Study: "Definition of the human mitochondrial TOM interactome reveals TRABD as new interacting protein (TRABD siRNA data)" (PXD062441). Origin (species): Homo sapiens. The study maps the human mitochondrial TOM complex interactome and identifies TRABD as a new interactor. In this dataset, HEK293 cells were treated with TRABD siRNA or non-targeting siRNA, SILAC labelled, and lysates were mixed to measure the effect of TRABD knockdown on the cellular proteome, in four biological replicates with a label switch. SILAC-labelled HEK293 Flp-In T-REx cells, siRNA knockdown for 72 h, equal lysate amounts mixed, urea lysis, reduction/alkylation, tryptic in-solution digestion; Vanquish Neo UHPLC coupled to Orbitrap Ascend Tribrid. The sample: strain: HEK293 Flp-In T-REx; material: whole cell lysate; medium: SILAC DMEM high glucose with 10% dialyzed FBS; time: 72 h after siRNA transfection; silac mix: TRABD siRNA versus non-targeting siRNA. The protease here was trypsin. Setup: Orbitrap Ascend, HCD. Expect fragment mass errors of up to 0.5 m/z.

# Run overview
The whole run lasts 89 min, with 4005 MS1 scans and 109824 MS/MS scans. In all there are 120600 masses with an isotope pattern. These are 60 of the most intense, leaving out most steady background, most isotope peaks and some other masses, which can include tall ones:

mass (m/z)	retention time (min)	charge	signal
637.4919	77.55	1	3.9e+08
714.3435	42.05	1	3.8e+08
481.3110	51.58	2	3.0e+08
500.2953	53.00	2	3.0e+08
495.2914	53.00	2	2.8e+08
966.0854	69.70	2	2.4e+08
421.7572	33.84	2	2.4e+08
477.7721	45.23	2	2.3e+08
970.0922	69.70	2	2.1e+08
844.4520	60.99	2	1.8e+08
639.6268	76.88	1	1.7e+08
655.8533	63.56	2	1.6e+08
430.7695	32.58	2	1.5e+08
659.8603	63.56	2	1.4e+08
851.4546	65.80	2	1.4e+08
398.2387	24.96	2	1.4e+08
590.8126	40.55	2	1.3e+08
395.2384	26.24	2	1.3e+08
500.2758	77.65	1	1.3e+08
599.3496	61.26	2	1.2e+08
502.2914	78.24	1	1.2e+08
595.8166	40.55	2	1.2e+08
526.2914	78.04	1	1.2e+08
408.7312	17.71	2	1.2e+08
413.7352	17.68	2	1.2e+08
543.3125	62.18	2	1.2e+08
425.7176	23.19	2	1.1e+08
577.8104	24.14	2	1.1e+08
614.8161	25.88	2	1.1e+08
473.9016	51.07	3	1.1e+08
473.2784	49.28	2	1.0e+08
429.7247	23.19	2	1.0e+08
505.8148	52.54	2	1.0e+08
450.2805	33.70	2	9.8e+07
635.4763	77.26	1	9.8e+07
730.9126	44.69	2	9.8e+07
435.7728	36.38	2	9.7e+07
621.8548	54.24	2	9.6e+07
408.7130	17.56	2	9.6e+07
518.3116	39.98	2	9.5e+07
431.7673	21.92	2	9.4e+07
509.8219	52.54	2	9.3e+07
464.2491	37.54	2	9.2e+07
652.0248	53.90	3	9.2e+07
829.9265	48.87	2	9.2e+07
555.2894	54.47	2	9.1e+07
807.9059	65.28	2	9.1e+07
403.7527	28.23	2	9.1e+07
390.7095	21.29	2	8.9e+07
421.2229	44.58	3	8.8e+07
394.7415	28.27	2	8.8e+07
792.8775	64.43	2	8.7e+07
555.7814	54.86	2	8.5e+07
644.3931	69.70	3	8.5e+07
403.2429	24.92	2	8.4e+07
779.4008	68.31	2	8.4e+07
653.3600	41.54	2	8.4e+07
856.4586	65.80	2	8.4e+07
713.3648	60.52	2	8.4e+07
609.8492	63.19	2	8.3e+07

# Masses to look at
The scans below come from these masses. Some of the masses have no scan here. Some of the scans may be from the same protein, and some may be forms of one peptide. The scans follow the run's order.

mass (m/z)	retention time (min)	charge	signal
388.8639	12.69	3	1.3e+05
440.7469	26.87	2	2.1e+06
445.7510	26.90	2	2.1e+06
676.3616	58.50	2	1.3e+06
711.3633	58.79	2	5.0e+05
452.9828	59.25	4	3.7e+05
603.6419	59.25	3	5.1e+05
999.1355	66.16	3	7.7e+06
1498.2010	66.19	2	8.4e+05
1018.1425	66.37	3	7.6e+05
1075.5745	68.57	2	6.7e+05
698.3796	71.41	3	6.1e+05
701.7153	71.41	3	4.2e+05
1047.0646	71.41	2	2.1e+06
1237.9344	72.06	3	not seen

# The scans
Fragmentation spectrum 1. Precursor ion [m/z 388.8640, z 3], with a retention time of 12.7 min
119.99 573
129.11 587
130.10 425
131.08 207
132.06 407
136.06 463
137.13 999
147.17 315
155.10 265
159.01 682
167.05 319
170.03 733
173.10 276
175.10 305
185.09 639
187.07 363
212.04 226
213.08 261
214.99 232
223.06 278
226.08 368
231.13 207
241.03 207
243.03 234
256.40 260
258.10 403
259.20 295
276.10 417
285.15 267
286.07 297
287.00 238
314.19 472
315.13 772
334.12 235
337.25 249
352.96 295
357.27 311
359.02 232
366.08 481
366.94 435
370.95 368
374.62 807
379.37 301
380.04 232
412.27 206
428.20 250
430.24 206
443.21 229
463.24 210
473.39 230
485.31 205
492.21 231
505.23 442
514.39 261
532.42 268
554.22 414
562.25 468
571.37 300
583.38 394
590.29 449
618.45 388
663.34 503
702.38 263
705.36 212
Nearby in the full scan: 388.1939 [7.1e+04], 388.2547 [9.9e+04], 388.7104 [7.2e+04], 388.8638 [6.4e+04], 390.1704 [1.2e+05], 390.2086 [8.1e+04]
Fragment matches:
| m/z | ion |
|---|---|
| 185.09 | y1 +R(+10.01) |
| 314.19 | y2 +E |
| 443.21 | y3 +E |
| 571.37 | y4 +Q |
| 286.07 | y4++ |
| 702.38 | y5 +M |
| 532.42 | y8++ +K(+8.01)PQ |
| 463.24 | b4 |
Best hit: TK(+8.01)PQMQEER(+10.01), very high, 99%
Source protein: U5 small nuclear ribonucleoprotein 200 kDa helicase (SNRNP200, O75643)

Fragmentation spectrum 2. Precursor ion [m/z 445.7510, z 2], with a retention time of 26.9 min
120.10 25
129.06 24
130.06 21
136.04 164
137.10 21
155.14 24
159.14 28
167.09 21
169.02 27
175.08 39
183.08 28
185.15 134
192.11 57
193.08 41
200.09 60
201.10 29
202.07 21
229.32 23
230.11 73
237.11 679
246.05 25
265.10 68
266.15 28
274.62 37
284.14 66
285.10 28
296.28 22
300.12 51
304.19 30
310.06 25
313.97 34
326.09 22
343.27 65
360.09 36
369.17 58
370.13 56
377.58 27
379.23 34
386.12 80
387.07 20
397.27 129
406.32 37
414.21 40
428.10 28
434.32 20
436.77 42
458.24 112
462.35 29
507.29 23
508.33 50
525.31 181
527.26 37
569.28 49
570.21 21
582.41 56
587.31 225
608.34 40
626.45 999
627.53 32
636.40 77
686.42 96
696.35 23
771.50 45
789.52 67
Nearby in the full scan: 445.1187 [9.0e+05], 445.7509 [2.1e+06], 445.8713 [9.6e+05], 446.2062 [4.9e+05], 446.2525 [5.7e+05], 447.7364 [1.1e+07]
Fragment matches:
| m/z | ion |
|---|---|
| 185.15 | y1 +R(+10.01) |
| 284.14 | y2 +V |
| 397.27 | y3 +L |
| 525.31 | y4 +Q |
| 626.45 | y5 +T |
| 789.52 | y6 +Y |
| 265.10 | b2 +TY |
| 167.09 | y1-H2O |
| 379.23 | y3-H2O |
| 508.33 | y4-NH3 |
| 608.34 | y5-H2O |
| 771.50 | y6-H2O |
| 237.11 | a2 |
| 136.04 | imm. Y |
| 627.53 | y5 isotope |
Best hit: TYTQLVR(+10.01), very high, 99%
Source protein: U5 small nuclear ribonucleoprotein 200 kDa helicase (SNRNP200, O75643)

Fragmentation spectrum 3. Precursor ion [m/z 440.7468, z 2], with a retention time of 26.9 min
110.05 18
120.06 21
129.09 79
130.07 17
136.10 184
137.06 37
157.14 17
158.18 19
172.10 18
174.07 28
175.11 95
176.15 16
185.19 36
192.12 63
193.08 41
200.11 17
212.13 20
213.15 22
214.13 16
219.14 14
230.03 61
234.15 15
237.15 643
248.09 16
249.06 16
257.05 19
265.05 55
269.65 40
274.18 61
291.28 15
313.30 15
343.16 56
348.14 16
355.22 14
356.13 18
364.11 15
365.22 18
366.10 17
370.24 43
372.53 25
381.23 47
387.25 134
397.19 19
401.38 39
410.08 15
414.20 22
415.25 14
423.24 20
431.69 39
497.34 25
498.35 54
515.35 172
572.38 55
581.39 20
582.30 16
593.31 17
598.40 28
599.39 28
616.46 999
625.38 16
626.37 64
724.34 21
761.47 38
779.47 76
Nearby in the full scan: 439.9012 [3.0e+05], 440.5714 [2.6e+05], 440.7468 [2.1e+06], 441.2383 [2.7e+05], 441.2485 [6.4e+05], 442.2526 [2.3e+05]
Relative to scan 2, this peptide measures about 10.01 Da lighter. Recurring here: that scan's b2. Moved by the same mass: scan 2's y1 to 175.11, y2 to 274.18, y3 to 387.25, y4 to 515.35, y5 to 616.46.
Fragment matches:
| m/z | ion |
|---|---|
| 175.11 | y1 +R |
| 274.18 | y2 +V |
| 387.25 | y3 +L |
| 515.35 | y4 +Q |
| 616.46 | y5 +T |
| 779.47 | y6 +Y |
| 265.05 | b2 +TY |
| 370.24 | y3-NH3 |
| 497.34 | y4-H2O |
| 498.35 | y4-NH3 |
| 598.40 | y5-H2O |
| 599.39 | y5-NH3 |
| 761.47 | y6-H2O |
| 237.15 | a2 |
| 431.69 | precursor-H2O++ |
| 136.10 | imm. Y |
Best hit: TYTQLVR, very high, 99%
Source protein: U5 small nuclear ribonucleoprotein 200 kDa helicase (SNRNP200, O75643)

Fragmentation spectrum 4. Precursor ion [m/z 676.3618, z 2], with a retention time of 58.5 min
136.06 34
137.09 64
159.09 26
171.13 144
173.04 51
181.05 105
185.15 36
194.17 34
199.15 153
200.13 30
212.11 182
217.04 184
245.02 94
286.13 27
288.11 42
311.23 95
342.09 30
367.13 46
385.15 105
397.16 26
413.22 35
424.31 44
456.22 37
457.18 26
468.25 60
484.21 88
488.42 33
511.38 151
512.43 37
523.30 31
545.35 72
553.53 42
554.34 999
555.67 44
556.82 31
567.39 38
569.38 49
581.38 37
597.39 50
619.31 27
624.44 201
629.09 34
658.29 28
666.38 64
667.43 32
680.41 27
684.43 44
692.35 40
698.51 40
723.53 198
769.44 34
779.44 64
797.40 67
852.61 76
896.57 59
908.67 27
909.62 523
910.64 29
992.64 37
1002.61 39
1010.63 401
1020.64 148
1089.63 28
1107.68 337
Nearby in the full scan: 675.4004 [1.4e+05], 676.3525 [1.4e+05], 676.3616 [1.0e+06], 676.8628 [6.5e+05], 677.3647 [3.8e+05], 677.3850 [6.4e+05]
Fragment matches:
| m/z | ion |
|---|---|
| 212.11 | y2 +GK(+8.01) |
| 311.23 | y3 +V |
| 424.31 | y4 +L |
| 511.38 | y5 +S |
| 624.44 | y6 +L |
| 723.53 | y7 +V |
| 852.61 | y8 +E |
| 909.62 | y9 +G |
| 1010.63 | y10 +T |
| 1107.68 | y11 +P |
| 554.34 | y11++ |
| 245.02 | b2 +DE |
| 342.09 | b3 +P |
| 137.09 | y1-H2O |
| 194.17 | y2-H2O |
| 992.64 | y10-H2O |
| 1089.63 | y11-H2O |
| 217.04 | a2 |
| 512.43 | y5 isotope |
| 910.64 | y9 isotope |
Best hit: DEPTGEVLSLVGK(+8.01), very high, 99%
Source protein: U5 small nuclear ribonucleoprotein 200 kDa helicase (SNRNP200, O75643)

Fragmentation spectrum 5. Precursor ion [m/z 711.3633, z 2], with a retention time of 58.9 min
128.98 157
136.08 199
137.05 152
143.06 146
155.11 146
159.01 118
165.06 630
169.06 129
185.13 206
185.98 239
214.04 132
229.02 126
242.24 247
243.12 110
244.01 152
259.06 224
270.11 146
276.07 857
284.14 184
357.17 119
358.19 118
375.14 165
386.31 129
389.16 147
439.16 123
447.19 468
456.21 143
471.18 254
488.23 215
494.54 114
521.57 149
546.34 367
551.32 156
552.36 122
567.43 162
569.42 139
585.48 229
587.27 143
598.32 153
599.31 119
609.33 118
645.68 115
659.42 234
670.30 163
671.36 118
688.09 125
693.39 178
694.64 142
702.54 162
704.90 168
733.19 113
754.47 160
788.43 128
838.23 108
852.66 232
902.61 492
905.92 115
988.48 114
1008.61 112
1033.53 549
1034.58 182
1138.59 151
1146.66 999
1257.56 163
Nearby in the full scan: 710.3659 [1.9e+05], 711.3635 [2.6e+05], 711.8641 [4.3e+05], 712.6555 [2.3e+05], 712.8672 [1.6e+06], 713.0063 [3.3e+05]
Fragment matches:
| m/z | ion |
|---|---|
| 155.11 | y1 +K(+8.01) |
| 284.14 | y2 +E |
| 447.19 | y3 +Y |
| 546.34 | y4 +V |
| 659.42 | y5 +I |
| 788.43 | y6 +E |
| 902.61 | y7 +N |
| 1033.53 | y8 +M |
| 1146.66 | y9 +I |
| 276.07 | b2 +FQ |
| 389.16 | b3 +I |
| 1138.59 | b9 |
| 259.06 | b2-NH3 |
| 702.54 | precursor-H2O++ |
| 136.08 | imm. Y |
| 1034.58 | y8 isotope |
Best hit: FQIMNEIVYEK(+8.01), very high, 99%
Source protein: U5 small nuclear ribonucleoprotein 200 kDa helicase (SNRNP200, O75643)

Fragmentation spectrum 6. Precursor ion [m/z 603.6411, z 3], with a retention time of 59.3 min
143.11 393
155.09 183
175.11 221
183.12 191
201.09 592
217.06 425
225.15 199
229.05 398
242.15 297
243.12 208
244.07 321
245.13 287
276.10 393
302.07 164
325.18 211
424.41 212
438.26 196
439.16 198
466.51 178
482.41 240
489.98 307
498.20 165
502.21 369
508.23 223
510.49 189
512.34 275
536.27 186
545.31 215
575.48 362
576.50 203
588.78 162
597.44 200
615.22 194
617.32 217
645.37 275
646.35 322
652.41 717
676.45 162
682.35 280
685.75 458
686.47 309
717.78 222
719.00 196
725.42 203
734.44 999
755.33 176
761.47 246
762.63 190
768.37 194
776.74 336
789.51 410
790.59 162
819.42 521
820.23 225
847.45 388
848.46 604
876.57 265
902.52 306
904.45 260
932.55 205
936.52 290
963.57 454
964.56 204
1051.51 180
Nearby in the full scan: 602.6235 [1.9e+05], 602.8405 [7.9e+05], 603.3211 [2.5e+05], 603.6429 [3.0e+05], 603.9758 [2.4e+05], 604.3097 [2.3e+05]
Fragment matches:
| m/z | ion |
|---|---|
| 545.31 | y5 |
| 682.35 | y6 +H |
| 819.42 | y7 +H |
| 932.55 | y8 +I |
| 502.21 | y9++ +A |
| 685.75 | y12++ +YGF |
| 734.44 | y13++ +P |
| 489.98 | y13+++ |
| 847.45 | y15++ +LL |
| 229.05 | b2 +DL |
| 201.09 | a2 |
| 439.16 | b4 or b8++ |
| 820.23 | y7 isotope |
Best hit: DLLPYGFAIHHAGMTR(+10.01), very high, 99%
Source protein: U5 small nuclear ribonucleoprotein 200 kDa helicase (SNRNP200, O75643)

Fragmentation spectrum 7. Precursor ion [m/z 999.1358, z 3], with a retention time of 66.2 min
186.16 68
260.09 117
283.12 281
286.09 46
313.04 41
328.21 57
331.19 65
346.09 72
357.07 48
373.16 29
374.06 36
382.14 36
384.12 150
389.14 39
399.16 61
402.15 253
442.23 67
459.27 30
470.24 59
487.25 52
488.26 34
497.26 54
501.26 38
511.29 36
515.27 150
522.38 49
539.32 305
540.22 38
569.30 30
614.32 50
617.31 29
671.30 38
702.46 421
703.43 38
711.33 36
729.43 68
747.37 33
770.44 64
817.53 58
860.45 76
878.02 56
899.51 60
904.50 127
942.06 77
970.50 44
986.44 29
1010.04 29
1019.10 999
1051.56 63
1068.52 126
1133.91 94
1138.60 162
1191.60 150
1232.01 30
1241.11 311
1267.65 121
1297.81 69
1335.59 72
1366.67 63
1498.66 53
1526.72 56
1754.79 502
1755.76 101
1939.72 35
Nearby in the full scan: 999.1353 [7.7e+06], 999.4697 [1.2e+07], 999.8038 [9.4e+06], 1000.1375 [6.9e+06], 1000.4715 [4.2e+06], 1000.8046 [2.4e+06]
Fragment matches:
| m/z | ion |
|---|---|
| 442.23 | y4 |
| 539.32 | y5 +P |
| 702.46 | y6 +Y |
| 817.53 | y7 +D |
| 904.50 | y8 +S |
| 1051.56 | y9 +F |
| 1138.60 | y10 +S |
| 1267.65 | y11 +E |
| 1366.67 | y12 +V |
| 1526.72 | y13 +C(+57.02) |
| 1754.79 | y15 +PM |
| 878.02 | y15++ |
| 942.06 | y16++ +K |
| 1019.10 | y18++ +PG |
| 1068.52 | y19++ +V |
| 1133.91 | y20++ +M |
| 1191.60 | y21++ +D |
| 1241.11 | y22++ +V |
| 1297.81 | y23++ +I |
| 260.09 | b3 +SGD |
| 331.19 | b4 +A |
| 402.15 | b5 +A |
| 515.27 | b6 +I |
| 614.32 | b7 +V |
| 729.43 | b8 +D |
| 860.45 | b9 +M |
| 328.21 | y3-NH3 |
| 522.38 | y5-NH3 |
| 1010.04 | y18-H2O++ |
| 384.12 | b5-H2O |
| 497.26 | b6-H2O |
| 711.33 | b8-H2O |
| 487.25 | a6 |
| 540.22 | y5 isotope |
| 703.43 | y6 isotope |
| 1755.76 | y15 isotope |
Best hit: SGDAAIVDMVPGKPMC(+57.02)VESFSDYPPLGR, very high, 99%
Source protein: Elongation factor 1-alpha 1 (EEF1A1, P68104) (or a close relative)

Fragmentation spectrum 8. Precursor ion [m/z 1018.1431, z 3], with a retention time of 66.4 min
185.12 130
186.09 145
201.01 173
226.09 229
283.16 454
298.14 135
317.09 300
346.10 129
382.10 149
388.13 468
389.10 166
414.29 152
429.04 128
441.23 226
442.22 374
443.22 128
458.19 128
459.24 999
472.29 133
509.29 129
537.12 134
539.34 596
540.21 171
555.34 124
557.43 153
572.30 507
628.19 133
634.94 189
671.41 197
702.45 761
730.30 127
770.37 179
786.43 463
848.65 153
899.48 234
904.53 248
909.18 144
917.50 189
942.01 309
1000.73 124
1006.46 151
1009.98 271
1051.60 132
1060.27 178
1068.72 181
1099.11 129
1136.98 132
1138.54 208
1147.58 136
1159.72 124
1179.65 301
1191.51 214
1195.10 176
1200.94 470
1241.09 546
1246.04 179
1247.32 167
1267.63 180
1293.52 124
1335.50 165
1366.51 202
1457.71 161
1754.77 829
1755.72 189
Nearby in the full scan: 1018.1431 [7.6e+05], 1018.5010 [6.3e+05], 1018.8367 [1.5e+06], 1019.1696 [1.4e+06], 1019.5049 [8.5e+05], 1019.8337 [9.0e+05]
Compared with scan 7, the neutral mass is about 57.02 Da heavier. Shared peaks include scan 7's y9, y10, y11, y15, y16++, y19++, y21++ and y22++. Shifted by that mass: scan 7's b3 to 317.09, b4 to 388.13, b5 to 459.24, b6 to 572.30, b7 to 671.41.
Fragment matches:
| m/z | ion |
|---|---|
| 442.22 | y4 |
| 539.34 | y5 +P |
| 702.45 | y6 +Y |
| 904.53 | y8 +SD |
| 1051.60 | y9 +F |
| 1138.54 | y10 +S |
| 1267.63 | y11 +E |
| 1754.77 | y15 |
| 942.01 | y16++ +K |
| 1068.72 | y19++ +VPG |
| 1191.51 | y21++ +DM |
| 1241.09 | y22++ +V |
| 317.09 | b3 +(+57.02)-SGD |
| 388.13 | b4 +A |
| 459.24 | b5 +A |
| 572.30 | b6 +I |
| 671.41 | b7 +V |
| 786.43 | b8 +D |
| 917.50 | b9 +M |
| 557.43 | b11++ +VP |
| 1009.98 | y18-H2O++ |
| 441.23 | b5-H2O |
| 899.48 | b9-H2O |
| 389.10 | b4 isotope |
| 443.22 | y4 isotope |
| 540.21 | y5 isotope |
| 1755.72 | y15 isotope |
Best hit: (+57.02)-SGDAAIVDMVPGKPMC(+57.02)VESFSDYPPLGR, moderate, 75%; alternatively another sequence or form, very low, 25%
Source protein: Elongation factor 1-alpha 1 (EEF1A1, P68104) (or a close relative), if the peptide is right

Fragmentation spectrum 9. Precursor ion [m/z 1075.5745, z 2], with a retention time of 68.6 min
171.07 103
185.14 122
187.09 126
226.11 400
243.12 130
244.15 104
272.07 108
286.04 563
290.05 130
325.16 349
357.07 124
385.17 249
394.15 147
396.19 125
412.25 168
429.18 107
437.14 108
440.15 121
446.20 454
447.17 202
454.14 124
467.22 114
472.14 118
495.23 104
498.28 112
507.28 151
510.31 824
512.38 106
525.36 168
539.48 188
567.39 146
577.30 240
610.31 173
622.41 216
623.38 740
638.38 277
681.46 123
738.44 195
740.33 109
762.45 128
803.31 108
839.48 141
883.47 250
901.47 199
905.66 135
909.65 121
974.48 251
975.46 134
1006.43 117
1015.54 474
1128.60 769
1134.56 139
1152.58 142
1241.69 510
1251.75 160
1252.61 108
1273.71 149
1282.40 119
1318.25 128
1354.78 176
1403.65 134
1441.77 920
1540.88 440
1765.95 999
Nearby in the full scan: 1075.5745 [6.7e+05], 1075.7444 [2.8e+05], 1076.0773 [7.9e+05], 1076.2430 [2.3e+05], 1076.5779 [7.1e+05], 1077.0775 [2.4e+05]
Fragment matches:
| m/z | ion |
|---|---|
| 185.14 | y1 +R(+10.01) |
| 510.31 | y4 +PNN |
| 623.38 | y5 +L |
| 738.44 | y6 +D |
| 901.47 | y7 +Y |
| 1015.54 | y8 +N |
| 1128.60 | y9 +I |
| 1241.69 | y10 +I |
| 1354.78 | y11 +L |
| 1441.77 | y12 +S |
| 1540.88 | y13 +V |
| 1765.95 | y15 +PQ |
| 171.07 | b2 +GL |
| 286.04 | b3 +D |
| 385.17 | b4 +V |
| 610.31 | b6 +PQ |
| 909.65 | b9 +VSL |
| 396.19 | y3-NH3 |
| 681.46 | a7 |
| 883.47 | y7-H2O or y15++ |
Best hit: GLDVPQVSLIINYDLPNNR(+10.01), very high, 99%
Source protein: Eukaryotic initiation factor 4A-III (EIF4A3, P38919)

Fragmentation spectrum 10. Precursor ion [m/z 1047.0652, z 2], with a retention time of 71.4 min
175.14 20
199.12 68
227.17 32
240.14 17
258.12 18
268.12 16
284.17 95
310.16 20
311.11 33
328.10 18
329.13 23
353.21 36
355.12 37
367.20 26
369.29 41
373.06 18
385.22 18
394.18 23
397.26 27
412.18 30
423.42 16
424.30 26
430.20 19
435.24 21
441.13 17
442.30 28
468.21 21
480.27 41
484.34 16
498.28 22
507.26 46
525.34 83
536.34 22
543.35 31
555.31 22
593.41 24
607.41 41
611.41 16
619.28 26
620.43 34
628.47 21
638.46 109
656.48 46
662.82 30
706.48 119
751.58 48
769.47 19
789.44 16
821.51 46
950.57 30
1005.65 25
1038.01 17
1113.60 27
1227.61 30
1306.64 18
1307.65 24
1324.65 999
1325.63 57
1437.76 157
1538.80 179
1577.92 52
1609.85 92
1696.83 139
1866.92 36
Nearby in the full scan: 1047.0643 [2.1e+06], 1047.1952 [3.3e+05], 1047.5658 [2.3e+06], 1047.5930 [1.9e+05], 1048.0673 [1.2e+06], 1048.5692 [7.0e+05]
Fragment matches:
| m/z | ion |
|---|---|
| 175.14 | y1 +R |
| 435.24 | y3 +FL |
| 536.34 | y4 +T |
| 607.41 | y5 +A |
| 706.48 | y6 +V |
| 821.51 | y7 +D |
| 950.57 | y8 +E |
| 1113.60 | y9 +Y |
| 1227.61 | y10 +N |
| 1324.65 | y11 +P |
| 662.82 | y11++ |
| 1437.76 | y12 +L |
| 1538.80 | y13 +T |
| 1609.85 | y14 +A |
| 1696.83 | y15 +S |
| 1866.92 | y17 +GL |
| 227.17 | b2 +LI |
| 284.17 | b3 +G |
| 397.26 | b4 +L |
| 484.34 | b5 +S |
| 555.31 | b6 +A |
| 656.48 | b7 +T |
| 769.47 | b8 +L |
| 1306.64 | y11-H2O |
| 1307.65 | y11-NH3 |
| 638.46 | b7-H2O |
| 751.58 | b8-H2O |
| 199.12 | a2 |
| 369.29 | a4 |
| 628.47 | a7 |
| 1325.63 | y11 isotope |
Best hit: LIGLSATLPNYEDVATFLR, very high, 99%
Source protein: U5 small nuclear ribonucleoprotein 200 kDa helicase (SNRNP200, O75643)

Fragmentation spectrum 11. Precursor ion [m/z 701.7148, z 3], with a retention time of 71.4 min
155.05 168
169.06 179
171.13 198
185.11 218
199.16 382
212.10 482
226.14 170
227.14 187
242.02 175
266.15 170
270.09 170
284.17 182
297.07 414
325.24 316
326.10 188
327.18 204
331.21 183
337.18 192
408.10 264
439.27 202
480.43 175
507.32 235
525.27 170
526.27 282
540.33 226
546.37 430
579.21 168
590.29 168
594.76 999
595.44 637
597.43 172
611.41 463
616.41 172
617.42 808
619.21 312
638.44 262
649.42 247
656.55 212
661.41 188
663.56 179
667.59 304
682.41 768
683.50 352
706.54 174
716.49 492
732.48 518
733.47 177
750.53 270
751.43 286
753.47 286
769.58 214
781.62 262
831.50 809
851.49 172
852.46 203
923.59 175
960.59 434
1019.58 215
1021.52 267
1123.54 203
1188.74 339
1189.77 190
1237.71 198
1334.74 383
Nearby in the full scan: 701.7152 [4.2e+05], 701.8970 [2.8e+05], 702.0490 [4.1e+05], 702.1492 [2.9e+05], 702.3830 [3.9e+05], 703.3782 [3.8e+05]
Compared with scan 10, this peptide measures about 10.01 Da heavier. Recurring here: scan 10's b2, b3, b7 and b8. Shifted by that mass: that scan's y1 to 185.11, y4 to 546.37, y5 to 617.42, y6 to 716.49, y7 to 831.50.
Fragment matches:
| m/z | ion |
|---|---|
| 185.11 | y1 +R(+10.01) |
| 546.37 | y4 +TFL |
| 617.42 | y5 +A |
| 716.49 | y6 +V |
| 831.50 | y7 +D |
| 960.59 | y8 +E |
| 1123.54 | y9 +Y |
| 1237.71 | y10 +N |
| 619.21 | y10++ |
| 1334.74 | y11 +P |
| 667.59 | y11++ |
| 227.14 | b2 +LI |
| 284.17 | b3 +G |
| 656.55 | b7 |
| 769.58 | b8 +L |
| 266.15 | b3-H2O |
| 638.44 | b7-H2O |
| 751.43 | b8-H2O |
| 199.16 | a2 |
Best hit: LIGLSATLPNYEDVATFLR(+10.01), very high, 99%
Source protein: U5 small nuclear ribonucleoprotein 200 kDa helicase (SNRNP200, O75643)

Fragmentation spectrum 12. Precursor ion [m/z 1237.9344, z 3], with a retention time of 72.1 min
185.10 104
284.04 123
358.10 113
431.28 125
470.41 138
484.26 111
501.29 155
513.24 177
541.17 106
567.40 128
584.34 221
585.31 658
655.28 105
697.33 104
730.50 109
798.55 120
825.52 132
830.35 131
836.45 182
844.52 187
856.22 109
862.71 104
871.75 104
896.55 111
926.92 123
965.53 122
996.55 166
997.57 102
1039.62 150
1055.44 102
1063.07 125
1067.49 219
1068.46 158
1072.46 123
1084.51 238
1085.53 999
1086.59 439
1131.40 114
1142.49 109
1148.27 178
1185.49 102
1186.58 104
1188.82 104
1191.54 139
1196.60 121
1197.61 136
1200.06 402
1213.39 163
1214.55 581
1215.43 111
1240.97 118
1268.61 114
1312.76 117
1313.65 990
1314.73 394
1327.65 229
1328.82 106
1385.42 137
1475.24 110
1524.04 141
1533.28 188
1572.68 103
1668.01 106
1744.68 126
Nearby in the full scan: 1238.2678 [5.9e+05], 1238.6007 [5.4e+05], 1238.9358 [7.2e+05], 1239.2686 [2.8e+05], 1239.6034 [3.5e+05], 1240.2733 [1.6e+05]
Fragment matches:
| m/z | ion |
|---|---|
| 585.31 | y4 |
| 830.35 | y6 +NM |
| 1085.53 | y9 +PSA |
| 1214.55 | y10 +E |
| 1327.65 | y11 +L |
| 1572.68 | y13 +NM |
| 844.52 | y14++ +D |
| 1744.68 | y15 +G |
| 1200.06 | y21++ |
| 584.34 | b5 |
| 996.55 | b9 |
| 1313.65 | b12 +AFV |
| 1668.01 | b16 |
| 1142.49 | y20-H2O++ |
| 825.52 | b16-H2O++ |
| 470.41 | b4 or y3-H2O |
| 567.40 | y4-H2O or b5-NH3 |
| 1067.49 | b10 or y9-H2O |
| 1196.60 | b11-H2O or y10-H2O |
| 1197.61 | b11-NH3 or y10-NH3 |
| 997.57 | b9 isotope |
| 1086.59 | y9 isotope |
| 1215.43 | y10 isotope |
| 1314.73 | b12 isotope |
| 1328.82 | y11 isotope |
Best hit: K(+8.01)IGYNPDTVAFVPISGWNGDNMLEPSANMPWFK(+8.01), high, 90%
Source protein: Elongation factor 1-alpha 1 (EEF1A1, P68104) (or a close relative)

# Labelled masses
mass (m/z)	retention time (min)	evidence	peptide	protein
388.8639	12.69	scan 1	TK(+8.01)PQMQEER(+10.01)	SNRNP200
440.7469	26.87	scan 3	TYTQLVR	SNRNP200
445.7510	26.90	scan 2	TYTQLVR(+10.01)	SNRNP200
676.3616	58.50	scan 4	DEPTGEVLSLVGK(+8.01)	SNRNP200
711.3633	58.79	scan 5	FQIMNEIVYEK(+8.01)	SNRNP200
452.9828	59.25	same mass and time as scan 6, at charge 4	DLLPYGFAIHHAGMTR(+10.01)	SNRNP200
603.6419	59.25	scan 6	DLLPYGFAIHHAGMTR(+10.01)	SNRNP200
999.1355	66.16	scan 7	SGDAAIVDMVPGKPMC(+57.02)VESFSDYPPLGR	EEF1A1 (or a close relative)
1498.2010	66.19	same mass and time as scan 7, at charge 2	SGDAAIVDMVPGKPMC(+57.02)VESFSDYPPLGR	EEF1A1 (or a close relative)
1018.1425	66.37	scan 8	(+57.02)-SGDAAIVDMVPGKPMC(+57.02)VESFSDYPPLGR (uncertain)	EEF1A1 (or a close relative), if the peptide is right
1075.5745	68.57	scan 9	GLDVPQVSLIINYDLPNNR(+10.01)	EIF4A3
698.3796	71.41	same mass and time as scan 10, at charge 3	LIGLSATLPNYEDVATFLR	SNRNP200
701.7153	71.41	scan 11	LIGLSATLPNYEDVATFLR(+10.01)	SNRNP200
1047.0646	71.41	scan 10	LIGLSATLPNYEDVATFLR	SNRNP200
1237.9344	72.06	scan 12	K(+8.01)IGYNPDTVAFVPISGWNGDNMLEPSANMPWFK(+8.01)	EEF1A1 (or a close relative)

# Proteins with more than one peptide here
- Scans 1, 2, 3, 4, 5, 6, 10 and 11: 6 peptides of U5 small nuclear ribonucleoprotein 200 kDa helicase (SNRNP200, O75643). These scans cover residues 34-46, 59-67, 604-610, 648-666, 701-711 and 776-791 of its 2136 residues.
- Scans 7 and 12: 2 peptides of Elongation factor 1-alpha 1 (EEF1A1, P68104). These scans cover residues 180-212 and 396-423 of its 462 residues. Each could also come from a close relative. Scan 8 may belong here too.